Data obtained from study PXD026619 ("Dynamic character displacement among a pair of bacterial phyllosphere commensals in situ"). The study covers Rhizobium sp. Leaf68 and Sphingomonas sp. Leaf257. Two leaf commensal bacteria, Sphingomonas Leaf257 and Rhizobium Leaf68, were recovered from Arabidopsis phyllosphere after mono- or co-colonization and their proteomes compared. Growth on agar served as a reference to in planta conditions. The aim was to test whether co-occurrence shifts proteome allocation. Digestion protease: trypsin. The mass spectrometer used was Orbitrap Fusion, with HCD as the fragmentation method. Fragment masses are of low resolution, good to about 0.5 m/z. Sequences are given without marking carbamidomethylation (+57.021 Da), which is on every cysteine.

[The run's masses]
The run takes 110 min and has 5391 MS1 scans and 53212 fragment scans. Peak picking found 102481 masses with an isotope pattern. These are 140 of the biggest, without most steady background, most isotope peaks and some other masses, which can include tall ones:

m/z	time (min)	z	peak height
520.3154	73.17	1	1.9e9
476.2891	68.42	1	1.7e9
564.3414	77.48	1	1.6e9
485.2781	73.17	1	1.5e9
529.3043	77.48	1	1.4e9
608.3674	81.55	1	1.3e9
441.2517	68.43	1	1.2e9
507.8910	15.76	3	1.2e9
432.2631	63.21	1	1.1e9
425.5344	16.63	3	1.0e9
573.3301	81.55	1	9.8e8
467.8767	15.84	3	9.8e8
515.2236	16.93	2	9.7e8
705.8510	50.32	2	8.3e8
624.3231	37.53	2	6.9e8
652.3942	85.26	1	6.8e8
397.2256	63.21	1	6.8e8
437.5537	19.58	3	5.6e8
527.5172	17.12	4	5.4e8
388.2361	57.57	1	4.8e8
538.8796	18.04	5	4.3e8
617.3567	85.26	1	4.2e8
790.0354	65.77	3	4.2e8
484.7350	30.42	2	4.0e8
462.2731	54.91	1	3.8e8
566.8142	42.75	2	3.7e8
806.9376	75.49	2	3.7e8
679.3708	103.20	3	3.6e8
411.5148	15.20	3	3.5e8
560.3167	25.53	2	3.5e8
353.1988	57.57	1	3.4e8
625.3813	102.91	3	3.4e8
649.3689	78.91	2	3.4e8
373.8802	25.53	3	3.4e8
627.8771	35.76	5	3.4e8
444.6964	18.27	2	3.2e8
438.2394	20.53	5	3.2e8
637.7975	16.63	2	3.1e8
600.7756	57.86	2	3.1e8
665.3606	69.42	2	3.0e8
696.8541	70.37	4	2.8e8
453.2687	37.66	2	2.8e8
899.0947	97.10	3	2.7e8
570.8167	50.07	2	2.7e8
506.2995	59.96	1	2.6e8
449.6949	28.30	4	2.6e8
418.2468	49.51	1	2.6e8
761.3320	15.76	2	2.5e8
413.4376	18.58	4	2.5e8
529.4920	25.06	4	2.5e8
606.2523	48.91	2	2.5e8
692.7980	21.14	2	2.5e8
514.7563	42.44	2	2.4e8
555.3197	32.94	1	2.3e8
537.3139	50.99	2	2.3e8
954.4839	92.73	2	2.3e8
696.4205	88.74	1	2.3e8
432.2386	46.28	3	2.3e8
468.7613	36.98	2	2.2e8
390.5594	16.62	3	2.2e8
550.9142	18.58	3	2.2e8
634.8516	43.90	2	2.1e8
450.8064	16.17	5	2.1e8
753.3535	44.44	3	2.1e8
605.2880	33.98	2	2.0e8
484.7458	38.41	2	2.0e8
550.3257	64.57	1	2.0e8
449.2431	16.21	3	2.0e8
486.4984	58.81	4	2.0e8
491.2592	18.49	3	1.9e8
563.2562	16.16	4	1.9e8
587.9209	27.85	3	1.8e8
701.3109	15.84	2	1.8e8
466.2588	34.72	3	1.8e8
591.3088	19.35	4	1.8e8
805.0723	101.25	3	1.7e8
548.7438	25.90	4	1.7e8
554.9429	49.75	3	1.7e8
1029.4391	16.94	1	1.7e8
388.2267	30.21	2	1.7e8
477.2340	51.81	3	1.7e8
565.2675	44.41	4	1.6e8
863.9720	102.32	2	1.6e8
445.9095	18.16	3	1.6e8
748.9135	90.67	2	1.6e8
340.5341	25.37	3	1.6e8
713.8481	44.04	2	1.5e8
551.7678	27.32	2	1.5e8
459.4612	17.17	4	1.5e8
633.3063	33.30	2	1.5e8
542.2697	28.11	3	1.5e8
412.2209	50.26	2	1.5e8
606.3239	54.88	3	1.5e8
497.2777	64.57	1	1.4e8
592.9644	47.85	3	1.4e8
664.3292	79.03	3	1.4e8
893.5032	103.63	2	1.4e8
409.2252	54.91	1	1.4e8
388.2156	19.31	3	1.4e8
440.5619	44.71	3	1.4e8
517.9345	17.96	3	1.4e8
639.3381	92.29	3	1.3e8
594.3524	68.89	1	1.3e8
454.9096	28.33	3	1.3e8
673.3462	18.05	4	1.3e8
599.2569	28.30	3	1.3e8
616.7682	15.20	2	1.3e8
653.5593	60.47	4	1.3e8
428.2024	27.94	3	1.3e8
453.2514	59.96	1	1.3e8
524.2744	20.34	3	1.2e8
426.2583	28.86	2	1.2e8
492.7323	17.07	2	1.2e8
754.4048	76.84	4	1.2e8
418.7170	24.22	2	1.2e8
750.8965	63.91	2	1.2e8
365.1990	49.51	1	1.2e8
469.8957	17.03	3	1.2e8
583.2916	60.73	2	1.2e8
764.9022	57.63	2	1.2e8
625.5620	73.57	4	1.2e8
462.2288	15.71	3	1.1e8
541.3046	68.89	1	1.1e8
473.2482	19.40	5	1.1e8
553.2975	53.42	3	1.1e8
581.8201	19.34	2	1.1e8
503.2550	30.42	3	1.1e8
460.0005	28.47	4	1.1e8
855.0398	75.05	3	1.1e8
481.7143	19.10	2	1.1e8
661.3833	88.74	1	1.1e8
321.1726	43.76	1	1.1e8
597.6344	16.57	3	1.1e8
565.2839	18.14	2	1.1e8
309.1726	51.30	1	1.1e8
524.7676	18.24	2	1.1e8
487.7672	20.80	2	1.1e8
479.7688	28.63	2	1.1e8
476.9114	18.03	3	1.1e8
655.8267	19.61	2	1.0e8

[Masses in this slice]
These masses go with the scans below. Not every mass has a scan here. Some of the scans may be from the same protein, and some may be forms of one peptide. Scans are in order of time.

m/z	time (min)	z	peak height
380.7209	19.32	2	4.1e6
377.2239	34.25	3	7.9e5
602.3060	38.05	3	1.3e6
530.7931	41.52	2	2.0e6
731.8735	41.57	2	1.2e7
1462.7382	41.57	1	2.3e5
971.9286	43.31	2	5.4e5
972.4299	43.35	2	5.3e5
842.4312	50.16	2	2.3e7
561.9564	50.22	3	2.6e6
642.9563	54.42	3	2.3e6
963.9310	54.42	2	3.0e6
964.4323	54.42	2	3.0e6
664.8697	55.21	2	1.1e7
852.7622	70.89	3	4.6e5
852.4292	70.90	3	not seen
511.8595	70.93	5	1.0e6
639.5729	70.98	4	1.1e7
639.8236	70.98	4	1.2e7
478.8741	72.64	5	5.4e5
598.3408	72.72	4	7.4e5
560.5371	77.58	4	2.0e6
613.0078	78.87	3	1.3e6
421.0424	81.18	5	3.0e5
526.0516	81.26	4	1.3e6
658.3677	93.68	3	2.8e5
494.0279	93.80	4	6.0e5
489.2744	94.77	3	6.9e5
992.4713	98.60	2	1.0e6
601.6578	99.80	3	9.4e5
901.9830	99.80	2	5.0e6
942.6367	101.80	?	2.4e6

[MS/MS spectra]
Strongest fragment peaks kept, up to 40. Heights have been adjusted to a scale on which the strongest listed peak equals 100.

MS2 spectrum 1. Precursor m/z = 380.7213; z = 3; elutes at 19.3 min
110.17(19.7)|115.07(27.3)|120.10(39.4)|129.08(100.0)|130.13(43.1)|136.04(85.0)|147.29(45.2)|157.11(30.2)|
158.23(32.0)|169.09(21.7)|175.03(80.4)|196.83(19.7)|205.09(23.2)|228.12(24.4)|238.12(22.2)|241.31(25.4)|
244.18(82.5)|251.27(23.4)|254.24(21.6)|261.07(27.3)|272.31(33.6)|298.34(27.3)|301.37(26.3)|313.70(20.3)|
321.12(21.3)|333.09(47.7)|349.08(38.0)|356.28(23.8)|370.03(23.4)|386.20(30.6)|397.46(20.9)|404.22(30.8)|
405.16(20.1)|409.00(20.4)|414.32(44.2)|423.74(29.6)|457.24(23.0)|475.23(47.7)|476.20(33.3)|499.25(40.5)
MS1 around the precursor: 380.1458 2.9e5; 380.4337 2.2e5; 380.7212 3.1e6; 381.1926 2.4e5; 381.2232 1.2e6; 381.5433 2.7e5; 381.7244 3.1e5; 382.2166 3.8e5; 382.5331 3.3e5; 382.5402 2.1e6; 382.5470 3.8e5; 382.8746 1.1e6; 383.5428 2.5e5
Candidates, best first: no confident match

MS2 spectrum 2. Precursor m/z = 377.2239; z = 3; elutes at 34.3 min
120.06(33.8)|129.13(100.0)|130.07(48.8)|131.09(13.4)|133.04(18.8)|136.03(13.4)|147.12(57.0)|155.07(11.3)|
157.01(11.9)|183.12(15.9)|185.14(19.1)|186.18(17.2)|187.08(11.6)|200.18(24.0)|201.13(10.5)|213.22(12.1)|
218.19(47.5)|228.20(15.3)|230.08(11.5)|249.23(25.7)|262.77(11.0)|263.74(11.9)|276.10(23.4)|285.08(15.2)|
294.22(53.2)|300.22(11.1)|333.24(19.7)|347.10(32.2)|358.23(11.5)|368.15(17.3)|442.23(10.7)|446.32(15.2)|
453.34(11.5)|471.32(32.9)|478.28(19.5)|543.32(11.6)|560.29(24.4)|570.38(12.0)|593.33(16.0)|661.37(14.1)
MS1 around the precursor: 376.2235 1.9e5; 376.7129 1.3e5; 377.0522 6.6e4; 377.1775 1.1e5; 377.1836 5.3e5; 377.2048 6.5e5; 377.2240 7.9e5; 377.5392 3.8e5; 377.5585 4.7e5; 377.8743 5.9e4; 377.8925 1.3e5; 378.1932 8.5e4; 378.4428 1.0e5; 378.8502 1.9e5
Candidates, best first:
* TGKLAVNLDAK [0.95]
Source protein: Response regulator transcription factor (N4G62_14875, A0ABU5LTQ9, Sphingomonas sanguinis)
Fragment annotation: 147.12 (y1 +K) | 218.19 (y2 +A) | 333.24 (y3 +D) | 446.32 (y4 +L) | 560.29 (y5 +N) | 471.32 (b5) | 570.38 (b6 +V) | 129.13 (y1-18) | 200.18 (y2-18) | 543.32 (y5-17) | 453.34 (b5-18)

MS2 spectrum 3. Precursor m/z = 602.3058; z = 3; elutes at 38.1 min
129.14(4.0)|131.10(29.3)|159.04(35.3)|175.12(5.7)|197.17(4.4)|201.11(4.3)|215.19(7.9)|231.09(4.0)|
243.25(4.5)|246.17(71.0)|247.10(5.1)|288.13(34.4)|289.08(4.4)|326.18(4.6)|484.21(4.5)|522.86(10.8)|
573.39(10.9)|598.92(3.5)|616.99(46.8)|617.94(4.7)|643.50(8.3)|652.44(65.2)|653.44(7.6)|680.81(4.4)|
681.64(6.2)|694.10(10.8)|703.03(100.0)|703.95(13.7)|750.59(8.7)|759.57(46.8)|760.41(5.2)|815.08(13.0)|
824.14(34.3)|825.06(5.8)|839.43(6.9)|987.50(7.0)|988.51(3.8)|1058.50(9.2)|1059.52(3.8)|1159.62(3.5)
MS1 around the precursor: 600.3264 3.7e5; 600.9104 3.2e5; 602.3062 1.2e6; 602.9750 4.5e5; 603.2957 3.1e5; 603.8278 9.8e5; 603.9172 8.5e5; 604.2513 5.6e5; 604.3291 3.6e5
Candidates, best first:
* SAELTASTSTPLERDAR [0.99]
Source protein: MFS transporter (N4G62_00765, A0ABU5LKU6, Sphingomonas sanguinis)
Fragment annotation: 175.12 (y1 +R) | 246.17 (y2 +A) | 522.86 (y9^2) | 616.99 (y11^2 +ST) | 652.44 (y12^2 +A) | 703.03 (y13^2 +T) | 759.57 (y14^2 +L) | 824.14 (y15^2 +E) | 159.04 (b2 +SA) | 288.13 (b3 +E) | 201.11 (b4^2 +L) | 1159.62 (b12) | 839.43 (y7-17) | 643.50 (y12-18^2) | 694.10 (y13-18^2) | 750.59 (y14-18^2) | 815.08 (y15-18^2) | 484.21 (b5-18) | 131.10 (a2) | 573.39 (b6 or y10^2)

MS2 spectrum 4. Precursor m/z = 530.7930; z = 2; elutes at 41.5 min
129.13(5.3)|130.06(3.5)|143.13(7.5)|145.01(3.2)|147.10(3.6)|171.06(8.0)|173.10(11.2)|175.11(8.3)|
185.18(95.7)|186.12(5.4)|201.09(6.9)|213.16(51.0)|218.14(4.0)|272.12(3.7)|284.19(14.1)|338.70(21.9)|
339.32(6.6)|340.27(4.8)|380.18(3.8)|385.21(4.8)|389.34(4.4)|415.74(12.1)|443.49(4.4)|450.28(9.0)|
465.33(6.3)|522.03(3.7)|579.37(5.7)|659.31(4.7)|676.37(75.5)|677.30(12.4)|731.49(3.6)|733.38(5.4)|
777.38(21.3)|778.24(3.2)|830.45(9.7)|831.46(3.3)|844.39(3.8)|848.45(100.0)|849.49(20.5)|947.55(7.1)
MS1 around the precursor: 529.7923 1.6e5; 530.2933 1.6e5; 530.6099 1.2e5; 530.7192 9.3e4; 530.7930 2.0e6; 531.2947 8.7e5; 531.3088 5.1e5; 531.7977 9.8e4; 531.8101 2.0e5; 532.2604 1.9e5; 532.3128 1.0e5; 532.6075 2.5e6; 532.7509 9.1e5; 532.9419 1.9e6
Candidates, best first:
* IVATPEFQR [0.99]
Source protein: MFS transporter (N4G62_00765, A0ABU5LKU6, Sphingomonas sanguinis)
Fragment annotation: 175.11 (y1 +R) | 450.28 (y3 +FQ) | 579.37 (y4 +E) | 676.37 (y5 +P) | 338.70 (y5^2) | 777.38 (y6 +T) | 389.34 (y6^2) | 848.45 (y7 +A) | 947.55 (y8 +V) | 213.16 (b2 +IV) | 284.19 (b3 +A) | 385.21 (b4 +T) | 659.31 (y5-17) | 830.45 (y7-18) | 415.74 (y7-18^2) | 185.18 (a2) | 677.30 (y5 isotope) | 778.24 (y6 isotope) | 849.49 (y7 isotope)

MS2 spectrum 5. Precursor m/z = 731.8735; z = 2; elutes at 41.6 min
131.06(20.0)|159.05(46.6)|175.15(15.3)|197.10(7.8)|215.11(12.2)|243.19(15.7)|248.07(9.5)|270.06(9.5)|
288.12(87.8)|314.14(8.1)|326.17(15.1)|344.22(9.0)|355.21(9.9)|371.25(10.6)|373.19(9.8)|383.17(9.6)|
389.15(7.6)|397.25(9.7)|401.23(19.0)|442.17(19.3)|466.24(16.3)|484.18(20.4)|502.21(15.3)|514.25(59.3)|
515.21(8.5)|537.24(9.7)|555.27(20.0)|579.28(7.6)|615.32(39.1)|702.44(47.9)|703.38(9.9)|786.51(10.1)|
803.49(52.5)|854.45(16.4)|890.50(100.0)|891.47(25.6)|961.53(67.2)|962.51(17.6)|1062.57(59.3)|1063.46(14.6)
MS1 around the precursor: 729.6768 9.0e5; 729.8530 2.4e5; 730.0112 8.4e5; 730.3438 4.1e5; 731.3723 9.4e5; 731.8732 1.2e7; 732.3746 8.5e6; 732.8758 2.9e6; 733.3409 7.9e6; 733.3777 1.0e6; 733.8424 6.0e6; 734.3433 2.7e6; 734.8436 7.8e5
Relative to scan 3, the neutral mass is about 342.16 Da lighter. Shared peaks include scan 3's b2, b3 and y1.
Candidates, best first:
* SAELTASTSTPLER [0.99]
Source protein: MFS transporter (N4G62_00765, A0ABU5LKU6, Sphingomonas sanguinis)
Fragment annotation: 175.15 (y1 +R) | 514.25 (y4 +PLE) | 615.32 (y5 +T) | 702.44 (y6 +S) | 803.49 (y7 +T) | 890.50 (y8 +S) | 961.53 (y9 +A) | 1062.57 (y10 +T) | 159.05 (b2 +SA) | 288.12 (b3 +E) | 401.23 (b4 +L) | 502.21 (b5 +T) | 786.51 (y7-17) | 579.28 (y11-18^2) | 270.06 (b3-18) | 383.17 (b4-18) | 484.18 (b5-18) | 555.27 (b6-18) | 131.06 (a2) | 373.19 (a4) | 515.21 (y4 isotope) | 703.38 (y6 isotope) | 891.47 (y8 isotope) | 962.51 (y9 isotope) | 1063.46 (y10 isotope)

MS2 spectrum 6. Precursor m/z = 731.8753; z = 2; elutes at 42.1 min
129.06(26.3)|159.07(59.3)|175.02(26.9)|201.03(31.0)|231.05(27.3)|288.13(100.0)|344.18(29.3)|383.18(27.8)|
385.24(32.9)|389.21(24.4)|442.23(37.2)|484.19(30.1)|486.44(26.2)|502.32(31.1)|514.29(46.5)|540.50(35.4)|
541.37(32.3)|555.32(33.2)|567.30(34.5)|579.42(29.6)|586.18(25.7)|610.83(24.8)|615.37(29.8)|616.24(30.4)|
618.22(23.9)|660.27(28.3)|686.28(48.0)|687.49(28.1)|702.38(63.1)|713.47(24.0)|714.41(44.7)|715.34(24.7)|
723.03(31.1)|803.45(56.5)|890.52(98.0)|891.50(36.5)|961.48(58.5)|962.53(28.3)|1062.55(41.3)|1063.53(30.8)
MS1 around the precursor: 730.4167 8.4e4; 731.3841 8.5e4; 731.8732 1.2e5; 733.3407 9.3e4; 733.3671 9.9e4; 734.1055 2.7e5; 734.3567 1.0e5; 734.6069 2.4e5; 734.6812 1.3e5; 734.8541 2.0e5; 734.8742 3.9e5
Same precursor as scan 5. The peaks in common include that scan's y1, y4, y5, y6, y7, y8, y9 and y10.
Candidates, best first:
* SAELTASTSTPLER [0.99]
Source protein: MFS transporter (N4G62_00765, A0ABU5LKU6, Sphingomonas sanguinis)
Fragment annotation: 175.02 (y1 +R) | 514.29 (y4 +PLE) | 615.37 (y5 +T) | 702.38 (y6 +S) | 803.45 (y7 +T) | 890.52 (y8 +S) | 961.48 (y9 +A) | 1062.55 (y10 +T) | 159.07 (b2 +SA) | 288.13 (b3 +E) | 502.32 (b5 +LT) | 660.27 (b7 +AS) | 579.42 (y11-18^2) | 383.18 (b4-18) | 484.19 (b5-18) | 555.32 (b6-18) | 723.03 (precursor-18^2) | 891.50 (y8 isotope) | 962.53 (y9 isotope) | 1063.53 (y10 isotope)

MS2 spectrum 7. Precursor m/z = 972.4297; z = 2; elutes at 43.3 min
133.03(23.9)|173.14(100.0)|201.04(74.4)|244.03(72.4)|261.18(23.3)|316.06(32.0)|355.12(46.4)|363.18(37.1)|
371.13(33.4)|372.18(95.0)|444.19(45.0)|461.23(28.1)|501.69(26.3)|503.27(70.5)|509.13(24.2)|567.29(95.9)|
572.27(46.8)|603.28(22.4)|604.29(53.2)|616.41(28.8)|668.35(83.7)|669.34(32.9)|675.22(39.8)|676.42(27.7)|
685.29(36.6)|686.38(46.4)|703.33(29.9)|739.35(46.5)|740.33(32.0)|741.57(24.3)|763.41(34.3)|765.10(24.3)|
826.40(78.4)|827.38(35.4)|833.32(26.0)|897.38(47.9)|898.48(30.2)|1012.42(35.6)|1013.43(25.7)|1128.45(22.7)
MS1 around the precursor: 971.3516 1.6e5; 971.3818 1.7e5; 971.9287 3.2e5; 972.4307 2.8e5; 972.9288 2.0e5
Candidates, best first:
* TVDQQMLDDASATGM[Oxidation]TSR isolated at M+1 [0.99]
Source protein: Lipoprotein (NS258_02055, A0A147JCA8, Sphingomonas sanguinis)
Fragment annotation: 363.18 (y3 +TSR) | 567.29 (y5 +GM[Oxidation]) | 668.35 (y6 +T) | 739.35 (y7 +A) | 826.40 (y8 +S) | 897.38 (y9 +A) | 1012.42 (y10 +D) | 686.38 (y13^2 +MLD) | 201.04 (b2 +TV) | 316.06 (b3 +D) | 444.19 (b4 +Q) | 572.27 (b5 +Q) | 703.33 (b6 +M) | 685.29 (b6-18) | 173.14 (a2) | 669.34 (y6 isotope) | 827.38 (y8 isotope) | 898.48 (y9 isotope) | 1013.43 (y10 isotope)

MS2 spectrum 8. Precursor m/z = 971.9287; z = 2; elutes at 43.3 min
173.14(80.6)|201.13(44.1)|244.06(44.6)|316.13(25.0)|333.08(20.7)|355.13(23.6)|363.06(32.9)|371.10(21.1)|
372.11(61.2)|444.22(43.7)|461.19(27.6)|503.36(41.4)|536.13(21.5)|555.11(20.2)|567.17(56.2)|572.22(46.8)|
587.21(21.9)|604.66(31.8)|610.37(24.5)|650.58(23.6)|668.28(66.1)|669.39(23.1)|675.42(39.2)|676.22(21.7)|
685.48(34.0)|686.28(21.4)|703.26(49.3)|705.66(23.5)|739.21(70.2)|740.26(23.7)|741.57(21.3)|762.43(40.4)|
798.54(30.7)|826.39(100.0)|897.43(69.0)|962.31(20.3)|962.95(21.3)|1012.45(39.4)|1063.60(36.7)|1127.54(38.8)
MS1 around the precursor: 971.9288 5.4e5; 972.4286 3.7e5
Candidates, best first:
* TVDQQMLDDASATGM[Oxidation]TSR [0.99]
Source protein: Lipoprotein (NS258_02055, A0A147JCA8, Sphingomonas sanguinis)
Fragment annotation: 363.06 (y3 +TSR) | 567.17 (y5 +GM[Oxidation]) | 668.28 (y6 +T) | 739.21 (y7 +A) | 826.39 (y8 +S) | 897.43 (y9 +A) | 1012.45 (y10 +D) | 1127.54 (y11 +D) | 201.13 (b2 +TV) | 316.13 (b3 +D) | 444.22 (b4 +Q) | 572.22 (b5 +Q) | 703.26 (b6 +M) | 173.14 (a2) | 555.11 (b5-17 or y11-18^2) | 962.95 (precursor-18^2) | 669.39 (y6 isotope) | 740.26 (y7 isotope)

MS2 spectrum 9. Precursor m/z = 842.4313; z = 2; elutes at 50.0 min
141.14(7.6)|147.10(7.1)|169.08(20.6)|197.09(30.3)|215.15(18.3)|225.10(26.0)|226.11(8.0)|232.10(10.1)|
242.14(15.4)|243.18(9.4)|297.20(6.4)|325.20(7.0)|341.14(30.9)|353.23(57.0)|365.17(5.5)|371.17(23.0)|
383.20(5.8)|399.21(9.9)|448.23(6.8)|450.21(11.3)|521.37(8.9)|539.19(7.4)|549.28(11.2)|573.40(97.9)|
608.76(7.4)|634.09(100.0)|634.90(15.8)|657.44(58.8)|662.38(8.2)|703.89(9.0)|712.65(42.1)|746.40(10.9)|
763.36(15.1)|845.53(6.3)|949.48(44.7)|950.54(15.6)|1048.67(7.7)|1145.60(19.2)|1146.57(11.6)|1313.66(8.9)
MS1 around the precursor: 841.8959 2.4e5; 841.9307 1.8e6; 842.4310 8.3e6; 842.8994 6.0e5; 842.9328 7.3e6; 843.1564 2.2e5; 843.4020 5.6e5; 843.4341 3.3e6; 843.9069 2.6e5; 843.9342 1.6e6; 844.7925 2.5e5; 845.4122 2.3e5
Candidates, best first:
* ELQPAPVGETLSTEGR [0.99]
Source protein: MFS transporter (N4G62_00765, A0ABU5LKU6, Sphingomonas sanguinis)
Fragment annotation: 232.10 (y2 +GR) | 549.28 (y5 +STE) | 662.38 (y6 +L) | 763.36 (y7 +T) | 949.48 (y9 +GE) | 1048.67 (y10 +V) | 1145.60 (y11 +P) | 573.40 (y11^2) | 608.76 (y12^2 +A) | 1313.66 (y13 +P) | 657.44 (y13^2) | 243.18 (b2 +EL) | 371.17 (b3 +Q) | 539.19 (b5 +PA) | 746.40 (y7-17) | 225.10 (b2-18) | 353.23 (b3-18) | 450.21 (b4-18) | 521.37 (b5-18) | 215.15 (a2 or y2-17) | 950.54 (y9 isotope) | 1146.57 (y11 isotope)

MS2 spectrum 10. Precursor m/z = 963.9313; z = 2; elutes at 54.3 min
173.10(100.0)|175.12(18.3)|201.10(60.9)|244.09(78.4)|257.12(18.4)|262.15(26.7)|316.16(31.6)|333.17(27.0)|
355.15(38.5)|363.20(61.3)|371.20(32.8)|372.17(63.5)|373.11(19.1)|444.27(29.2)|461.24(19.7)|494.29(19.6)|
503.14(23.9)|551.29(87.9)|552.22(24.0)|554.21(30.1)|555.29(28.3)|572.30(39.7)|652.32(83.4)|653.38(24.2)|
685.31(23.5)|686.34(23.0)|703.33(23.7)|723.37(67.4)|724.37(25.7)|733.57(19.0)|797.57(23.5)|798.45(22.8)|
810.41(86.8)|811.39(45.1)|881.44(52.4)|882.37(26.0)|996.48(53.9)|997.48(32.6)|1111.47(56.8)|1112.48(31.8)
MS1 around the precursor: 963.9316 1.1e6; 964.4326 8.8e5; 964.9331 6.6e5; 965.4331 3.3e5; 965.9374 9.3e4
Against scan 8, the neutral mass is about 15.99 Da lighter. The peaks in common include scan 8's b2, b3, b4, b5, b6 and y3. Shifted by that mass: scan 8's y5 to 551.29, y6 to 652.32, y7 to 723.37, y8 to 810.41, y9 to 881.44.
Candidates, best first:
* TVDQQMLDDASATGMTSR [0.99]
Source protein: Lipoprotein (NS258_02055, A0A147JCA8, Sphingomonas sanguinis)
Fragment annotation: 175.12 (y1 +R) | 262.15 (y2 +S) | 363.20 (y3 +T) | 494.29 (y4 +M) | 551.29 (y5 +G) | 652.32 (y6 +T) | 723.37 (y7 +A) | 810.41 (y8 +S) | 881.44 (y9 +A) | 996.48 (y10 +D) | 1111.47 (y11 +D) | 201.10 (b2 +TV) | 316.16 (b3 +D) | 444.27 (b4 +Q) | 572.30 (b5 +Q) | 703.33 (b6 +M) | 733.57 (y14-18^2) | 797.57 (y15-18^2) | 554.21 (b5-18) | 685.31 (b6-18) | 173.10 (a2) | 552.22 (y5 isotope) | 653.38 (y6 isotope) | 724.37 (y7 isotope) | 811.39 (y8 isotope) | 882.37 (y9 isotope) | 997.48 (y10 isotope) | 1112.48 (y11 isotope)

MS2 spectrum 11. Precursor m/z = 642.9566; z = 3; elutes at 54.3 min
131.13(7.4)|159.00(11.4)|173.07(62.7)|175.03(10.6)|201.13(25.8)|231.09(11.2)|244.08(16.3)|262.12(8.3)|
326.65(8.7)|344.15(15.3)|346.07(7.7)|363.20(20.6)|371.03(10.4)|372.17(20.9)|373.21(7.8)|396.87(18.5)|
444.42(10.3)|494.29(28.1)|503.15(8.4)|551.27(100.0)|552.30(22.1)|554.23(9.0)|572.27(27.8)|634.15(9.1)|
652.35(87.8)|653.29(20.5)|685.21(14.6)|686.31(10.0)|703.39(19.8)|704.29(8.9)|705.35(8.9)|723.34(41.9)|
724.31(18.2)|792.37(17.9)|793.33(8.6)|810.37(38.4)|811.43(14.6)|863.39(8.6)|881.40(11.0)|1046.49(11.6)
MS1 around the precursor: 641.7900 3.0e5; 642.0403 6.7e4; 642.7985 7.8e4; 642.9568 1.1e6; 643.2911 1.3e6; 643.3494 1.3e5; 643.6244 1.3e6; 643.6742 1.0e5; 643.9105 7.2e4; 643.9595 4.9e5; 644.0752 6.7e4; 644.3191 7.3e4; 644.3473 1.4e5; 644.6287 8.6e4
Same neutral mass as scan 10, at another charge and at about the same time. Recurring here: that scan's y2, y3, y4, y5, y6, y7, y8 and y9.
Candidates, best first:
* TVDQQMLDDASATGMTSR [0.99]
Source protein: Lipoprotein (NS258_02055, A0A147JCA8, Sphingomonas sanguinis)
Fragment annotation: 175.03 (y1 +R) | 262.12 (y2 +S) | 363.20 (y3 +T) | 494.29 (y4 +M) | 551.27 (y5 +G) | 652.35 (y6 +T) | 326.65 (y6^2) | 723.34 (y7 +A) | 810.37 (y8 +S) | 881.40 (y9 +A) | 201.13 (b2 +TV) | 572.27 (b5 +DQQ) | 703.39 (b6 +M) | 1046.49 (b9 +LDD) | 244.08 (y2-18) | 346.07 (y3-17) | 792.37 (y8-18) | 554.23 (b5-18) | 685.21 (b6-18) | 173.07 (a2) | 552.30 (y5 isotope) | 653.29 (y6 isotope) | 704.29 (b6 isotope) | 724.31 (y7 isotope) | 811.43 (y8 isotope)

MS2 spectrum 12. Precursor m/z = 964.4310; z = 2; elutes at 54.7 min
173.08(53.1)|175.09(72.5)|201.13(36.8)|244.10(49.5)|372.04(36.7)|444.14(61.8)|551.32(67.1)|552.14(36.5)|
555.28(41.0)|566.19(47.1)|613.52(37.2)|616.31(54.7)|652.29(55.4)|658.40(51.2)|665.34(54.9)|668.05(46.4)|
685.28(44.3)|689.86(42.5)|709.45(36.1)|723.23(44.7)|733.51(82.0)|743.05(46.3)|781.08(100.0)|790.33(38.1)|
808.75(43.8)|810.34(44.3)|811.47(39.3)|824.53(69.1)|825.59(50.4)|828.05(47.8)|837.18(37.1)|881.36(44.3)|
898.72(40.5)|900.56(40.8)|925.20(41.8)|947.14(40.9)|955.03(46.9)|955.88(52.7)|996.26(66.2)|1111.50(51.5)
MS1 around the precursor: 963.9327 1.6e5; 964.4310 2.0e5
Candidates, best first:
* TVDQQMLDDASATGMTSR isolated at M+1 [0.99]
Source protein: Lipoprotein (NS258_02055, A0A147JCA8, Sphingomonas sanguinis)
Fragment annotation: 175.09 (y1 +R) | 551.32 (y5) | 652.29 (y6 +T) | 723.23 (y7 +A) | 810.34 (y8 +S) | 881.36 (y9 +A) | 996.26 (y10 +D) | 1111.50 (y11 +D) | 201.13 (b2 +TV) | 444.14 (b4 +DQ) | 685.28 (b6-18) | 173.08 (a2) | 955.03 (precursor-18^2)

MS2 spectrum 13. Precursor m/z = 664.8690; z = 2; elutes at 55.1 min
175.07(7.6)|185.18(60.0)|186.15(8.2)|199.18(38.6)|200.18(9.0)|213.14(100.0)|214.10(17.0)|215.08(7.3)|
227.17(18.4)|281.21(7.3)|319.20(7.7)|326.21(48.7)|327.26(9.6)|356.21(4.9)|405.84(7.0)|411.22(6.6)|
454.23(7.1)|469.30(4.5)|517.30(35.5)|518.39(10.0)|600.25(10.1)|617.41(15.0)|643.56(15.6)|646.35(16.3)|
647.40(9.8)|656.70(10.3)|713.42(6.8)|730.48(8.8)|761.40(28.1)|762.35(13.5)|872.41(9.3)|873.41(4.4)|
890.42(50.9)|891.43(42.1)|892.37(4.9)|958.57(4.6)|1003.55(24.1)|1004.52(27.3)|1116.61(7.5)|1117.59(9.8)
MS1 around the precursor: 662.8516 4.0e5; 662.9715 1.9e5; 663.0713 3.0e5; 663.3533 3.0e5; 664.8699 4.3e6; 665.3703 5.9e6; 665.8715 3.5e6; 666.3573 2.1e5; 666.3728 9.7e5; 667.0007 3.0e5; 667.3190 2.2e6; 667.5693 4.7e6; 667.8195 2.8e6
Candidates, best first:
* VLLIEDEPTTAK [0.99]
Source protein: Response regulator transcription factor (N4G62_14875, A0ABU5LTQ9, Sphingomonas sanguinis)
Fragment annotation: 319.20 (y3 +TAK) | 517.30 (y5 +PT) | 646.35 (y6 +E) | 761.40 (y7 +D) | 890.42 (y8 +E) | 1003.55 (y9 +I) | 1116.61 (y10 +L) | 213.14 (b2 +VL) | 326.21 (b3 +L) | 872.41 (y8-18) | 185.18 (a2) | 411.22 (a4) | 656.70 (precursor-17^2) | 518.39 (y5 isotope) | 762.35 (y7 isotope)

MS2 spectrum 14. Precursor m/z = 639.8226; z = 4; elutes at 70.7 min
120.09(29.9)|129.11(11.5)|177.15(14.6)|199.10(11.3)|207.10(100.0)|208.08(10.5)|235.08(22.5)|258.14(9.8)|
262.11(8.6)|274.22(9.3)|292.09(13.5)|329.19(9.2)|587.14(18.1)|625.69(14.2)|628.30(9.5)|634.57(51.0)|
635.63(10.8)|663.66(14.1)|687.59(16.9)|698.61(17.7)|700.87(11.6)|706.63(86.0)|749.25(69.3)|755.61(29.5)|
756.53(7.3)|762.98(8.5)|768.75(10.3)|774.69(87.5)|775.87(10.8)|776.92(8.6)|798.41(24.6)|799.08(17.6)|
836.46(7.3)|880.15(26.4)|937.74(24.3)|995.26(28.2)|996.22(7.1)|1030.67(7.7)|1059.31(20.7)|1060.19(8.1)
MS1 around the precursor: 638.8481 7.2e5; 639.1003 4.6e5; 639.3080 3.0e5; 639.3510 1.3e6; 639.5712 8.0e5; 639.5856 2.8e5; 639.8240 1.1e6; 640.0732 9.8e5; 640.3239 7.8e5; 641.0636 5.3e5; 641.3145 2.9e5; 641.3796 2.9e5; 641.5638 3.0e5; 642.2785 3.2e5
Candidates, best first:
* SFGFGADDYVTKPFHREELIAR isolated at M+1 [0.99]
Source protein: Response regulator transcription factor (N4G62_14875, A0ABU5LTQ9, Sphingomonas sanguinis)
Fragment annotation: 634.57 (y10^2) | 698.61 (y11^2 +K) | 749.25 (y12^2 +T) | 798.41 (y13^2 +V) | 880.15 (y14^2 +Y) | 587.14 (y14^3) | 937.74 (y15^2 +D) | 995.26 (y16^2 +D) | 663.66 (y16^3) | 1030.67 (y17^2 +A) | 687.59 (y17^3) | 706.63 (y18^3 +G) | 755.61 (y19^3 +F) | 774.69 (y20^3 +G) | 235.08 (b2 +SF) | 292.09 (b3 +G) | 274.22 (b3-18) | 207.10 (a2) | 1059.31 (y18^2 or b10) | 120.09 (Imm-F)

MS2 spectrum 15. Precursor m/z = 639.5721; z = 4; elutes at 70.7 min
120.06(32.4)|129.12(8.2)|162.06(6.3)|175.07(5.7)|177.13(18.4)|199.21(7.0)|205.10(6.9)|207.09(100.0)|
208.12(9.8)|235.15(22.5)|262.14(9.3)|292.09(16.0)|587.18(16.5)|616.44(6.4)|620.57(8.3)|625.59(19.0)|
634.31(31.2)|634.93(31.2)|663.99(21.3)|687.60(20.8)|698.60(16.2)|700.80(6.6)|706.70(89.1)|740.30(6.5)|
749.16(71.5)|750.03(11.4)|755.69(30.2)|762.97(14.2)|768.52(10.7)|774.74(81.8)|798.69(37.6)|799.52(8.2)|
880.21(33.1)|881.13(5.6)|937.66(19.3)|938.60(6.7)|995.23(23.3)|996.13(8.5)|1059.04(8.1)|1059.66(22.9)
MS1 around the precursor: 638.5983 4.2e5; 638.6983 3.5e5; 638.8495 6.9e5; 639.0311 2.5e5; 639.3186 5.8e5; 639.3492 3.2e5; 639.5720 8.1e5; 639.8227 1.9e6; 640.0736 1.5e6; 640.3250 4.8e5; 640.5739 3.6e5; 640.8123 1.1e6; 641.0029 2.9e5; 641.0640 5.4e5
Candidates, best first:
* SFGFGADDYVTKPFHREELIAR [0.99]
Source protein: Response regulator transcription factor (N4G62_14875, A0ABU5LTQ9, Sphingomonas sanguinis)
Fragment annotation: 175.07 (y1 +R) | 634.31 (y10^2) | 698.60 (y11^2 +K) | 749.16 (y12^2 +T) | 798.69 (y13^2 +V) | 880.21 (y14^2 +Y) | 587.18 (y14^3) | 937.66 (y15^2 +D) | 995.23 (y16^2 +D) | 663.99 (y16^3) | 687.60 (y17^3 +A) | 1059.04 (y18^2 +G) | 706.70 (y18^3) | 755.69 (y19^3 +F) | 774.74 (y20^3 +G) | 235.15 (b2 +SF) | 292.09 (b3 +G) | 207.09 (a2) | 120.06 (Imm-F)

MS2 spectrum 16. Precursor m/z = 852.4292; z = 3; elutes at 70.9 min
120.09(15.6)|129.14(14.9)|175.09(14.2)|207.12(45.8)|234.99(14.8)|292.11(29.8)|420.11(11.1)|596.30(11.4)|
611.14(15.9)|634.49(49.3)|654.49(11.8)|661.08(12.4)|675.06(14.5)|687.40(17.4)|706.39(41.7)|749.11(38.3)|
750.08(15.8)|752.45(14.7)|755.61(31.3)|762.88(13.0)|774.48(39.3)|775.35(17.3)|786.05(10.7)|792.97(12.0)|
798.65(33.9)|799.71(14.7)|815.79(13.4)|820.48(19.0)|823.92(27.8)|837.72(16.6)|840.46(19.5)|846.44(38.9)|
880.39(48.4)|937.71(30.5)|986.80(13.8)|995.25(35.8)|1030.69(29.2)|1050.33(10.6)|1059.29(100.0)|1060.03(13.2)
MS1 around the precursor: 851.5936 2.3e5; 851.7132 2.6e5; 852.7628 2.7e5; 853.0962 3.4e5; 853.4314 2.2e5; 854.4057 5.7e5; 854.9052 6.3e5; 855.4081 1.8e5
The same neutral mass as scan 15, in a different charge state and at about the same time. Shared peaks include that scan's y13^2, y14^2, y15^2, y16^2, y17^3, y18^3, y19^3 and y20^3.
Candidates, best first:
* SFGFGADDYVTKPFHREELIAR [0.90]
Source protein: Response regulator transcription factor (N4G62_14875, A0ABU5LTQ9, Sphingomonas sanguinis)
Fragment annotation: 175.09 (y1 +R) | 634.49 (y10^2) | 749.11 (y12^2 +TK) | 798.65 (y13^2 +V) | 880.39 (y14^2 +Y) | 937.71 (y15^2 +D) | 995.25 (y16^2 +D) | 1030.69 (y17^2 +A) | 687.40 (y17^3) | 706.39 (y18^3 +G) | 755.61 (y19^3 +F) | 774.48 (y20^3 +G) | 234.99 (b2 +SF) | 292.11 (b3 +G) | 207.12 (a2) | 1059.29 (b10 or y18^2) | 846.44 (precursor-18^3) | 120.09 (Imm-F)

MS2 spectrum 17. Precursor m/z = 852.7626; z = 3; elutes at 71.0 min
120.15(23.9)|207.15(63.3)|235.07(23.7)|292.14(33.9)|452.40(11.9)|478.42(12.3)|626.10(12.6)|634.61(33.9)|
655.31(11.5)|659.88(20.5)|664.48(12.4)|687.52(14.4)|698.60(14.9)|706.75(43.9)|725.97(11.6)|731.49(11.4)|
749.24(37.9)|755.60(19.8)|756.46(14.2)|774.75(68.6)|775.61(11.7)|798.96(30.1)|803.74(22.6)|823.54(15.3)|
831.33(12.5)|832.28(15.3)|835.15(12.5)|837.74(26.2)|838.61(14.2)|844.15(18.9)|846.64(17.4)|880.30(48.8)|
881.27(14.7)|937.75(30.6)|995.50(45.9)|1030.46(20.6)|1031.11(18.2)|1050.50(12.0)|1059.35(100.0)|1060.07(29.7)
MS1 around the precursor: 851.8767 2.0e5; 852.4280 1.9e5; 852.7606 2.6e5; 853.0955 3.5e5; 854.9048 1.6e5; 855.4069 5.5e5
Candidates, best first:
* SFGFGADDYVTKPFHREELIAR isolated at M+1 [0.90]
Source protein: Response regulator transcription factor (N4G62_14875, A0ABU5LTQ9, Sphingomonas sanguinis)
Fragment annotation: 634.61 (y10^2) | 698.60 (y11^2 +K) | 749.24 (y12^2 +T) | 880.30 (y14^2 +YV) | 937.75 (y15^2 +D) | 995.50 (y16^2 +D) | 1030.46 (y17^2 +A) | 687.52 (y17^3) | 706.75 (y18^3 +G) | 755.60 (y19^3 +F) | 774.75 (y20^3 +G) | 823.54 (y21^3 +F) | 235.07 (b2 +SF) | 292.14 (b3 +G) | 207.15 (a2) | 1059.35 (b10 or y18^2) | 846.64 (precursor-18^3) | 120.15 (Imm-F)

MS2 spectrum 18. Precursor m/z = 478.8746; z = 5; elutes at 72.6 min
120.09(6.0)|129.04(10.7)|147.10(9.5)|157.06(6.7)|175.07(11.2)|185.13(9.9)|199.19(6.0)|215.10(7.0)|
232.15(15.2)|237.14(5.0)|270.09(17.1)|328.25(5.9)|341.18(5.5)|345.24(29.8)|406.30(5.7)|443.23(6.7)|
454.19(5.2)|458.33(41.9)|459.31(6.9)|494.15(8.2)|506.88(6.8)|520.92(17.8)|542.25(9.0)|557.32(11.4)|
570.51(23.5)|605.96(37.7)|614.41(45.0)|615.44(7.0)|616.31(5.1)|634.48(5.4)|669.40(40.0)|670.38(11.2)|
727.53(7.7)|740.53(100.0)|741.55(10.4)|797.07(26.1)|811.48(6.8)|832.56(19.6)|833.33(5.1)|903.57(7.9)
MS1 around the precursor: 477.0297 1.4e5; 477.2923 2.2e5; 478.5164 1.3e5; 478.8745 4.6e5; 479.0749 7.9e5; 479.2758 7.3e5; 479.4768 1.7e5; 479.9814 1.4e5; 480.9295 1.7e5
Candidates, best first:
* LVNARDPHHVAPGDIAIGVIIGR [0.99]
Source protein: MFS transporter (N4G62_00765, A0ABU5LKU6, Sphingomonas sanguinis)
Fragment annotation: 175.07 (y1 +R) | 232.15 (y2 +G) | 345.24 (y3 +I) | 458.33 (y4 +I) | 557.32 (y5 +V) | 614.41 (y6 +G) | 727.53 (y7 +I) | 542.25 (y11^2) | 669.40 (b6) | 903.57 (b8 +PH) | 520.92 (b9^2 +H) | 570.51 (b10^2 +V) | 605.96 (b11^2 +A) | 740.53 (b14^2 +PGD) | 494.15 (b14^3) | 797.07 (b15^2 +I) | 832.56 (b16^2 +A) | 157.06 (y1-18) | 215.10 (y2-17) | 328.25 (y3-17) | 185.13 (a2) | 459.31 (y4 isotope) | 615.44 (y6 isotope) | 670.38 (b6 isotope)

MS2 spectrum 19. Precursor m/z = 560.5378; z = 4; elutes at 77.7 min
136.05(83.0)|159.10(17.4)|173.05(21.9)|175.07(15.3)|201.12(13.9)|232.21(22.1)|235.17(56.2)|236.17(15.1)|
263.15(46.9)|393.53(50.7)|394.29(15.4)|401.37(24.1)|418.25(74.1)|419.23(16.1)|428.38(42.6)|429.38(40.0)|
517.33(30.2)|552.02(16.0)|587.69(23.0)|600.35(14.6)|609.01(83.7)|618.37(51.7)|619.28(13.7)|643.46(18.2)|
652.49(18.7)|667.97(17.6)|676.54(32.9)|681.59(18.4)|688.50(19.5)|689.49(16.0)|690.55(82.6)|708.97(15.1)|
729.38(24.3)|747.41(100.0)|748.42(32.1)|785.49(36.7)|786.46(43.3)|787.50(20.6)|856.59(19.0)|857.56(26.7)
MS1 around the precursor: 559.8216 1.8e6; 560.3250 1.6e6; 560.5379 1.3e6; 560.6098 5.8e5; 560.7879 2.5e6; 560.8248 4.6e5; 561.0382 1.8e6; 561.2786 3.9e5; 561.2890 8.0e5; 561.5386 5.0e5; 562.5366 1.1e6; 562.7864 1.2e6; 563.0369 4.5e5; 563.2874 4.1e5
Candidates, best first:
* KKLSLACDGENYIETVWGR [0.99]
Source protein: Response regulator transcription factor (N4G62_14875, A0ABU5LTQ9, Sphingomonas sanguinis)
Fragment annotation: 175.07 (y1 +R) | 232.21 (y2 +G) | 418.25 (y3 +W) | 517.33 (y4 +V) | 618.37 (y5 +T) | 747.41 (y6 +E) | 401.37 (b7^2) | 552.02 (b10^2 +DGE) | 609.01 (b11^2 +N) | 690.55 (b12^2 +Y) | 729.38 (y6-18) | 681.59 (b12-18^2) | 136.05 (Imm-Y) | 159.10 (Imm-W) | 419.23 (y3 isotope) | 619.28 (y5 isotope) | 748.42 (y6 isotope)

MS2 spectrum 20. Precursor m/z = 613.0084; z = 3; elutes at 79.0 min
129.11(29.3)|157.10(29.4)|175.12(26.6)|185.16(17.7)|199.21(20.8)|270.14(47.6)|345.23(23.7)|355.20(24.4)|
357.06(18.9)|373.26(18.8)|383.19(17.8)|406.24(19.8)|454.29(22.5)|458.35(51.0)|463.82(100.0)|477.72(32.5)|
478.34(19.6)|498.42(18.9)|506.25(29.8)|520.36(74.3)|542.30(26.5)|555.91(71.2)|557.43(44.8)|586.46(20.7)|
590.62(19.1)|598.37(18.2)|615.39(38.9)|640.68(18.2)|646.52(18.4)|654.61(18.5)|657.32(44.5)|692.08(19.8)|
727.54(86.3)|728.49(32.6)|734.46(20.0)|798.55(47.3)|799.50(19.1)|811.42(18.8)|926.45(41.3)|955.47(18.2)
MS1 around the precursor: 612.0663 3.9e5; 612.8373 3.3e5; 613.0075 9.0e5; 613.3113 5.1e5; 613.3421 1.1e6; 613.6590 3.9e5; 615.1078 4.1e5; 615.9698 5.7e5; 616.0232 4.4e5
Against scan 18, this peptide measures about 553.33 Da lighter. Recurring here: scan 18's y1, y3, y4, y5 and y7. Moved by the same mass, divided by the ion's charge: that scan's b14^2 to 463.82 (b9^2 here), b15^2 to 520.36 (b10^2 here), b16^2 to 555.91 (b11^2 here).
Candidates, best first:
* DPHHVAPGDIAIGVIIGR [0.99]
Source protein: MFS transporter (N4G62_00765, A0ABU5LKU6, Sphingomonas sanguinis)
Fragment annotation: 175.12 (y1 +R) | 345.23 (y3 +IG) | 458.35 (y4 +I) | 557.43 (y5 +V) | 727.54 (y7 +IG) | 798.55 (y8 +A) | 657.32 (b6) | 811.42 (b8 +PG) | 406.24 (b8^2) | 926.45 (b9 +D) | 463.82 (b9^2) | 520.36 (b10^2 +I) | 555.91 (b11^2 +A) | 640.68 (b13^2 +IG) | 498.42 (b15^3 +VI) | 157.10 (y1-18) | 185.16 (a2) | 542.30 (y11^2 or y16^3) | 728.49 (y7 isotope) | 799.50 (y8 isotope)

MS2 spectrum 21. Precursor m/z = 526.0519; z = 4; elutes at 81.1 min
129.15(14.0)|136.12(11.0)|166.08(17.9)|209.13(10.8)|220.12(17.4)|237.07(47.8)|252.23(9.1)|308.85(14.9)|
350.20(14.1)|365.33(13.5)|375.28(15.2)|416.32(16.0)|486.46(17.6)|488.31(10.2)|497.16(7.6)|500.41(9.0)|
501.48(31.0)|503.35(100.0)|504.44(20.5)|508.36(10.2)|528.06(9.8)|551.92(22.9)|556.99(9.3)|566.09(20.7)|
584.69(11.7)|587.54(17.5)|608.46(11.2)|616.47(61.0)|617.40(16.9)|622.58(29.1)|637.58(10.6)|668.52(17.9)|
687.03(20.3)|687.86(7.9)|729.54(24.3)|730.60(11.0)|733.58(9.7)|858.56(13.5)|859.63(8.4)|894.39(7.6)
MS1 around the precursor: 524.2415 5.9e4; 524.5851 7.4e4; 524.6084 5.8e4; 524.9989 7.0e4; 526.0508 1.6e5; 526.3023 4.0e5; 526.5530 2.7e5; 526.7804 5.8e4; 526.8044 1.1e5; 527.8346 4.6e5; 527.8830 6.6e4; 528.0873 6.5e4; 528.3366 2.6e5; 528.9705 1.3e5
Candidates, best first:
* VHLTGKEYAMLELLSLRK [0.99]
Source protein: Response regulator transcription factor (N4G62_14875, A0ABU5LTQ9, Sphingomonas sanguinis)
Fragment annotation: 416.32 (y3 +LRK) | 503.35 (y4 +S) | 252.23 (y4^2) | 616.47 (y5 +L) | 308.85 (y5^2) | 729.54 (y6 +L) | 365.33 (y6^2) | 858.56 (y7 +E) | 551.92 (y9^2 +ML) | 587.54 (y10^2 +A) | 733.58 (y12^2 +EY) | 584.69 (y15^3 +TGK) | 237.07 (b2 +VH) | 350.20 (b3 +L) | 508.36 (b5 +TG) | 500.41 (b9^2) | 566.09 (b10^2 +M) | 687.03 (b12^2 +LE) | 129.15 (y1-18) | 209.13 (a2) | 622.58 (b11^2 or y16^3) | 136.12 (Imm-Y) | 504.44 (y4 isotope) | 617.40 (y5 isotope) | 730.60 (y6 isotope) | 859.63 (y7 isotope)

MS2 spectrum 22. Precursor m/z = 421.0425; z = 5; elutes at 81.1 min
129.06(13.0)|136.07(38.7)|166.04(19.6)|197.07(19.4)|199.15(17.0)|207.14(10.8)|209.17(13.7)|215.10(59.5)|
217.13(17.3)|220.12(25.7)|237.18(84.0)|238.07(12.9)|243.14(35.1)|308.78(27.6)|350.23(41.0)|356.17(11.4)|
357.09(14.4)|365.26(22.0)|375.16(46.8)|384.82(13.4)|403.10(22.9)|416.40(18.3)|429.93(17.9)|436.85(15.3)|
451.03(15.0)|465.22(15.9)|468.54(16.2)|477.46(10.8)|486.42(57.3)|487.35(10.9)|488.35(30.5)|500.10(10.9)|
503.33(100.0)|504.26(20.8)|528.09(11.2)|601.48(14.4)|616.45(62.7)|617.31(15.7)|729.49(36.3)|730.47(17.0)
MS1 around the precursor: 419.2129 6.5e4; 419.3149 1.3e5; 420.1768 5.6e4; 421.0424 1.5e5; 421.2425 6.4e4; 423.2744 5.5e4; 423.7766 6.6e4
Same neutral mass as scan 21, in a different charge state and at about the same time. Shared peaks include scan 21's b2, b3, y3, y4, y5, y5^2, y6 and y6^2.
Candidates, best first:
* VHLTGKEYAMLELLSLRK [0.99]
Source protein: Response regulator transcription factor (N4G62_14875, A0ABU5LTQ9, Sphingomonas sanguinis)
Fragment annotation: 416.40 (y3 +LRK) | 503.33 (y4 +S) | 616.45 (y5 +L) | 308.78 (y5^2) | 729.49 (y6 +L) | 365.26 (y6^2) | 429.93 (y7^2 +E) | 237.18 (b2 +VH) | 350.23 (b3 +L) | 209.17 (a2) | 136.07 (Imm-Y) | 504.26 (y4 isotope) | 617.31 (y5 isotope) | 730.47 (y6 isotope)

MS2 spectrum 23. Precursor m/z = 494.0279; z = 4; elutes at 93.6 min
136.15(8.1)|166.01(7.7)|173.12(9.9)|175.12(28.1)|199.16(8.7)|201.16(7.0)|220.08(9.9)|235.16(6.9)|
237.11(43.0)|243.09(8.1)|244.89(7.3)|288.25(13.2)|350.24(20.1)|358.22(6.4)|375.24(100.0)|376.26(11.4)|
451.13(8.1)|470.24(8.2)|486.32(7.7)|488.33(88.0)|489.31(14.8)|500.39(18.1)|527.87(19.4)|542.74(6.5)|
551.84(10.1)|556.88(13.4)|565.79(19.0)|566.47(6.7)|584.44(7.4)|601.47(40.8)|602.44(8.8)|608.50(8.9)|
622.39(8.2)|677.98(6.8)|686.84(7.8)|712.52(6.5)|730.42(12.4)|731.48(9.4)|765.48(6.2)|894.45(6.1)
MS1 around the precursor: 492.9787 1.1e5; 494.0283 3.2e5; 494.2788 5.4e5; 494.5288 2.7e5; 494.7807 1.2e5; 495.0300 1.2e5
Against scan 22, this peptide measures about 128.09 Da lighter. Shared peaks include that scan's b2 and b3. Moved by the same mass, divided by the ion's charge: that scan's y3 to 288.25 (y2 here), y4 to 375.24 (y3 here), y5 to 488.33 (y4 here), y5^2 to 244.89 (y4^2 here), y6 to 601.47 (y5 here).
Candidates, best first:
* VHLTGKEYAMLELLSLR [0.99]
Source protein: Response regulator transcription factor (N4G62_14875, A0ABU5LTQ9, Sphingomonas sanguinis)
Fragment annotation: 175.12 (y1 +R) | 288.25 (y2 +L) | 375.24 (y3 +S) | 488.33 (y4 +L) | 244.89 (y4^2) | 601.47 (y5 +L) | 730.42 (y6 +E) | 237.11 (b2 +VH) | 350.24 (b3 +L) | 451.13 (b4 +T) | 765.48 (b7 +GKE) | 500.39 (b9^2 +YA) | 565.79 (b10^2 +M) | 622.39 (b11^2 +L) | 686.84 (b12^2 +E) | 358.22 (y3-17) | 470.24 (y4-18) | 584.44 (y5-17) | 712.52 (y6-18) | 677.98 (b12-18^2) | 556.88 (b10-18^2 or b15-18^3) | 136.15 (Imm-Y) | 376.26 (y3 isotope) | 489.31 (y4 isotope) | 602.44 (y5 isotope)

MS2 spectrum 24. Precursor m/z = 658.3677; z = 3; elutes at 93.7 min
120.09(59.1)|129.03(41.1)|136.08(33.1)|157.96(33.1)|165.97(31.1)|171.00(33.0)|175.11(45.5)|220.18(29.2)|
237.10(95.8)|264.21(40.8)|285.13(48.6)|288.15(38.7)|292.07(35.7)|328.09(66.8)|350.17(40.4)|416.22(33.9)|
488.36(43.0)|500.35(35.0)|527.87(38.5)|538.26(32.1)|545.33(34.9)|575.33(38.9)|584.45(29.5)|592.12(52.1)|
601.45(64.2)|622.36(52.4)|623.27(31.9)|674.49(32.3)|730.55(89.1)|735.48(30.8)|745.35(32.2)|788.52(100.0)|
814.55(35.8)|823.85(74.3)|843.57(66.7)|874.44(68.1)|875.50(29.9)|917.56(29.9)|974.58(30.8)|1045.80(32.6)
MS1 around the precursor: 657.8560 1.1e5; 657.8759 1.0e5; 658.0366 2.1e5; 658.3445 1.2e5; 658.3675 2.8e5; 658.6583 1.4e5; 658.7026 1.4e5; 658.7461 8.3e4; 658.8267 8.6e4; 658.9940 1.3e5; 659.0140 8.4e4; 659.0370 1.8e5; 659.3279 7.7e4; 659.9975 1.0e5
Same neutral mass as scan 23, in a different charge state and at about the same time. The peaks in common include scan 23's b3, b9^2, b11^2, y1, y2, y4, y5 and y6.
Candidates, best first:
* VHLTGKEYAMLELLSLR [0.99]
Source protein: Response regulator transcription factor (N4G62_14875, A0ABU5LTQ9, Sphingomonas sanguinis)
Fragment annotation: 175.11 (y1 +R) | 288.15 (y2 +L) | 488.36 (y4 +LS) | 601.45 (y5 +L) | 730.55 (y6 +E) | 843.57 (y7 +L) | 974.58 (y8 +M) | 237.10 (b2 +VH) | 350.17 (b3 +L) | 500.35 (b9^2) | 622.36 (b11^2 +ML) | 584.45 (y5-17) | 220.18 (b2-17) | 136.08 (Imm-Y)

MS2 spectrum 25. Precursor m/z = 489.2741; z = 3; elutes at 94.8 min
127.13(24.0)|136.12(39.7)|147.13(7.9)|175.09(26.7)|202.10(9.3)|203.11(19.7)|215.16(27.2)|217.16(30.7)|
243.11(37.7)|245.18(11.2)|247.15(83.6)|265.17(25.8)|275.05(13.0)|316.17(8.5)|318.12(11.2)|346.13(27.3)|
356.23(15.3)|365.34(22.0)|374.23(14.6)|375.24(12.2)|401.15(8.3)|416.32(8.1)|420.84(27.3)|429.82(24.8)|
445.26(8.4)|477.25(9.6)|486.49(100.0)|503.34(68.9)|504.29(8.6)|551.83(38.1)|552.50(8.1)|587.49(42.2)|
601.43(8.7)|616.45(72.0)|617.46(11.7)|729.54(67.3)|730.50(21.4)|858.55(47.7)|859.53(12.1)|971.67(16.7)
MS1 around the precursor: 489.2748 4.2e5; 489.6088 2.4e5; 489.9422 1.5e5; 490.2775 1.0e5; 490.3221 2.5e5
Against scan 22, this peptide measures about 635.38 Da lighter. The peaks in common include scan 22's y3, y4, y5, y6, y6^2 and y7^2.
Candidates, best first:
* EYAMLELLSLRK [0.99]
Source protein: Response regulator transcription factor (N4G62_14875, A0ABU5LTQ9, Sphingomonas sanguinis)
Fragment annotation: 147.13 (y1 +K) | 416.32 (y3 +LR) | 503.34 (y4 +S) | 616.45 (y5 +L) | 729.54 (y6 +L) | 365.34 (y6^2) | 858.55 (y7 +E) | 429.82 (y7^2) | 971.67 (y8 +L) | 486.49 (y8^2) | 551.83 (y9^2 +M) | 587.49 (y10^2 +A) | 420.84 (y7-18^2) | 275.05 (b2-18) | 346.13 (b3-18) | 477.25 (b4-18) | 265.17 (a2) | 136.12 (Imm-Y) | 504.29 (y4 isotope) | 617.46 (y5 isotope) | 730.50 (y6 isotope) | 859.53 (y7 isotope)

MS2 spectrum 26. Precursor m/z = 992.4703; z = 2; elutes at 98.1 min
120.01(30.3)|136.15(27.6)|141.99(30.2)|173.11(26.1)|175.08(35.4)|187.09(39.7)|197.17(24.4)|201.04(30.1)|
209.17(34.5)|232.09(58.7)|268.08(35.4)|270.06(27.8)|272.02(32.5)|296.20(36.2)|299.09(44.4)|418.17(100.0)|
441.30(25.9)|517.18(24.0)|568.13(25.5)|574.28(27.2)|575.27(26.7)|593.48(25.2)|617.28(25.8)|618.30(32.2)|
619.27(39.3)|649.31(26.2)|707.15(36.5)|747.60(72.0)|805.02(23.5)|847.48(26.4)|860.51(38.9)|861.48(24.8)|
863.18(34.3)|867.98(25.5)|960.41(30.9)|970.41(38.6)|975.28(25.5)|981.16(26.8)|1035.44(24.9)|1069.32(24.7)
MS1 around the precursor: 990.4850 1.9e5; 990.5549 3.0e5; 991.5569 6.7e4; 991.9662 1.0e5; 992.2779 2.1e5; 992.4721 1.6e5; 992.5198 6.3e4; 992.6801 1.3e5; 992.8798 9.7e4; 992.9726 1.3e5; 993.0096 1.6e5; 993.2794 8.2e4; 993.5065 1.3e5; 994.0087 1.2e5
Candidates, best first:
* LSLACDGENYIETVWGR isolated at M+1 [0.99]
Source protein: Response regulator transcription factor (N4G62_14875, A0ABU5LTQ9, Sphingomonas sanguinis)
Fragment annotation: 175.08 (y1 +R) | 232.09 (y2 +G) | 418.17 (y3 +W) | 517.18 (y4 +V) | 618.30 (y5 +T) | 860.51 (y7 +IE) | 201.04 (b2 +LS) | 960.41 (b9) | 296.20 (b3-18) | 173.11 (a2) | 136.15 (Imm-Y) | 861.48 (y7 isotope)

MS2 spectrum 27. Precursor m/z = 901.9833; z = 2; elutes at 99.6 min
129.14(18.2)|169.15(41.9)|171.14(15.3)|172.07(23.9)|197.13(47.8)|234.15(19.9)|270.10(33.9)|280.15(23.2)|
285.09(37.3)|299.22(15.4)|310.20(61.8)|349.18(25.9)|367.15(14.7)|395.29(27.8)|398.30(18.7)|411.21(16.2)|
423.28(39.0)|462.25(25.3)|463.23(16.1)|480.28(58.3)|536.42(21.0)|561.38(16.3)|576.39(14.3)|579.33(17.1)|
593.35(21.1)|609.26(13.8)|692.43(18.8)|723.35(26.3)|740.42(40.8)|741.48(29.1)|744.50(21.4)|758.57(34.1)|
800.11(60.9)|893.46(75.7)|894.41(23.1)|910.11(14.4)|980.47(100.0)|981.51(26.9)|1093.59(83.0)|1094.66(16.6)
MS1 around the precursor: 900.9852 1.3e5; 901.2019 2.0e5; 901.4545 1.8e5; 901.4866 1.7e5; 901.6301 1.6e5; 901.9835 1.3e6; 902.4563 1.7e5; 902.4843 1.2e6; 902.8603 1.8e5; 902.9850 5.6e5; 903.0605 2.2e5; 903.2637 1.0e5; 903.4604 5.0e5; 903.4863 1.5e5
Candidates, best first:
* VSTPVLILSGINEMDSK [0.99]
Source protein: Response regulator transcription factor (N4G62_14875, A0ABU5LTQ9, Sphingomonas sanguinis)
Fragment annotation: 234.15 (y2 +SK) | 349.18 (y3 +D) | 480.28 (y4 +M) | 609.26 (y5 +E) | 723.35 (y6 +N) | 893.46 (y8 +GI) | 980.47 (y9 +S) | 1093.59 (y10 +L) | 758.57 (y14^2) | 129.14 (y1-18) | 462.25 (y4-18) | 169.15 (b2-18) | 270.10 (b3-18) | 367.15 (b4-18) | 579.33 (b6-18) | 692.43 (b7-18) | 894.41 (y8 isotope) | 981.51 (y9 isotope) | 1094.66 (y10 isotope)

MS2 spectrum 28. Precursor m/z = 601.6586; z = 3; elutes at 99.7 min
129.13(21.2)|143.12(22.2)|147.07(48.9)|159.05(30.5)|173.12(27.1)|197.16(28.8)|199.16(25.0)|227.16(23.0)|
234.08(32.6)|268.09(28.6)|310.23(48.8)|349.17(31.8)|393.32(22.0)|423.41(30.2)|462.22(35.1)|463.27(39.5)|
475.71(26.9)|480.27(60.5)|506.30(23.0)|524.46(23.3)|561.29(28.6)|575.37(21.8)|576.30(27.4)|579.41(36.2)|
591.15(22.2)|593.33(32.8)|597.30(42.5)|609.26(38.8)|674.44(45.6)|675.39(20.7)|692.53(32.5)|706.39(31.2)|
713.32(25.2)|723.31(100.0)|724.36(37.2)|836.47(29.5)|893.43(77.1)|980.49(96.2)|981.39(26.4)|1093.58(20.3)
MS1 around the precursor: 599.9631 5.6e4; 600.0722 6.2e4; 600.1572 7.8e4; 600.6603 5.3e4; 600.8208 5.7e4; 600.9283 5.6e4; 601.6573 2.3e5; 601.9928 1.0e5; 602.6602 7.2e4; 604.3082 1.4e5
Same neutral mass as scan 27, in a different charge state and at about the same time. Shared peaks include scan 27's y2, y3, y4, y5, y6, y8, y9 and y10.
Candidates, best first:
* VSTPVLILSGINEMDSK [0.99]
Source protein: Response regulator transcription factor (N4G62_14875, A0ABU5LTQ9, Sphingomonas sanguinis)
Fragment annotation: 147.07 (y1 +K) | 234.08 (y2 +S) | 349.17 (y3 +D) | 480.27 (y4 +M) | 609.26 (y5 +E) | 723.31 (y6 +N) | 836.47 (y7 +I) | 893.43 (y8 +G) | 980.49 (y9 +S) | 1093.58 (y10 +L) | 597.30 (b6) | 129.13 (y1-18) | 462.22 (y4-18) | 591.15 (y5-18) | 159.05 (a2) | 724.36 (y6 isotope) | 981.39 (y9 isotope)

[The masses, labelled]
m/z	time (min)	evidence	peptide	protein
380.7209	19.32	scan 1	unknown	-
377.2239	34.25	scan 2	TGKLAVNLDAK	Response regulator transcription factor (A0ABU5LTQ9)
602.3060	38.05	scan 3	SAELTASTSTPLERDAR	MFS transporter (A0ABU5LKU6)
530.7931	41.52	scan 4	IVATPEFQR	MFS transporter (A0ABU5LKU6)
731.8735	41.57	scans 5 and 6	SAELTASTSTPLER	MFS transporter (A0ABU5LKU6)
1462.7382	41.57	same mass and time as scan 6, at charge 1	SAELTASTSTPLER	MFS transporter (A0ABU5LKU6)
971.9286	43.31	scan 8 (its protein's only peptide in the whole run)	TVDQQMLDDASATGM[Oxidation]TSR	Lipoprotein (A0A147JCA8) (rests on one peptide)
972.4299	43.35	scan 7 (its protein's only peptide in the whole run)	TVDQQMLDDASATGM[Oxidation]TSR isolated at M+1	Lipoprotein (A0A147JCA8) (rests on one peptide)
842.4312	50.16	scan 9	ELQPAPVGETLSTEGR	MFS transporter (A0ABU5LKU6)
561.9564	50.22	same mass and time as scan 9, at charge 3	ELQPAPVGETLSTEGR	MFS transporter (A0ABU5LKU6)
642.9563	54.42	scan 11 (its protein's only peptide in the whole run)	TVDQQMLDDASATGMTSR	Lipoprotein (A0A147JCA8) (rests on one peptide)
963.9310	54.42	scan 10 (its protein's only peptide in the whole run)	TVDQQMLDDASATGMTSR	Lipoprotein (A0A147JCA8) (rests on one peptide)
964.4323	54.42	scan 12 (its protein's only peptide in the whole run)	TVDQQMLDDASATGMTSR isolated at M+1	Lipoprotein (A0A147JCA8) (rests on one peptide)
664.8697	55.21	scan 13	VLLIEDEPTTAK	Response regulator transcription factor (A0ABU5LTQ9)
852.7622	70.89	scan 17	SFGFGADDYVTKPFHREELIAR isolated at M+1	Response regulator transcription factor (A0ABU5LTQ9)
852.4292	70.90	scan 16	SFGFGADDYVTKPFHREELIAR	Response regulator transcription factor (A0ABU5LTQ9)
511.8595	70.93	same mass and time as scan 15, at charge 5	SFGFGADDYVTKPFHREELIAR	Response regulator transcription factor (A0ABU5LTQ9)
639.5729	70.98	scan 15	SFGFGADDYVTKPFHREELIAR	Response regulator transcription factor (A0ABU5LTQ9)
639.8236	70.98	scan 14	SFGFGADDYVTKPFHREELIAR isolated at M+1	Response regulator transcription factor (A0ABU5LTQ9)
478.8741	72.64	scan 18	LVNARDPHHVAPGDIAIGVIIGR	MFS transporter (A0ABU5LKU6)
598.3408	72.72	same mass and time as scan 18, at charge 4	LVNARDPHHVAPGDIAIGVIIGR	MFS transporter (A0ABU5LKU6)
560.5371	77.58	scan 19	KKLSLACDGENYIETVWGR	Response regulator transcription factor (A0ABU5LTQ9)
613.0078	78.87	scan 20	DPHHVAPGDIAIGVIIGR	MFS transporter (A0ABU5LKU6)
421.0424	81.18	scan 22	VHLTGKEYAMLELLSLRK	Response regulator transcription factor (A0ABU5LTQ9)
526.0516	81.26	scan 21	VHLTGKEYAMLELLSLRK	Response regulator transcription factor (A0ABU5LTQ9)
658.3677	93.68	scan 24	VHLTGKEYAMLELLSLR	Response regulator transcription factor (A0ABU5LTQ9)
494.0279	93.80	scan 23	VHLTGKEYAMLELLSLR	Response regulator transcription factor (A0ABU5LTQ9)
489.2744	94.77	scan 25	EYAMLELLSLRK	Response regulator transcription factor (A0ABU5LTQ9)
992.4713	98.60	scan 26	LSLACDGENYIETVWGR isolated at M+1	Response regulator transcription factor (A0ABU5LTQ9)
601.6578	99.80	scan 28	VSTPVLILSGINEMDSK	Response regulator transcription factor (A0ABU5LTQ9)
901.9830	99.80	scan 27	VSTPVLILSGINEMDSK	Response regulator transcription factor (A0ABU5LTQ9)
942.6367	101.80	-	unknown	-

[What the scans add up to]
- Scans 2, 13, 14, 15, 16, 17, 19, 21, 22, 23, 24, 25, 26, 27 and 28: 9 peptides of Response regulator transcription factor (N4G62_14875, A0ABU5LTQ9, Sphingomonas sanguinis). These scans cover residues 3-14, 71-87, 90-111, 129-139, 148-165 and 199-217 of its 233 residues.
- Scans 3, 4, 5, 6, 9, 18 and 20: 6 peptides of MFS transporter (N4G62_00765, A0ABU5LKU6, Sphingomonas sanguinis). These scans cover residues 2-41, 229-237 and 243-258 of its 444 residues.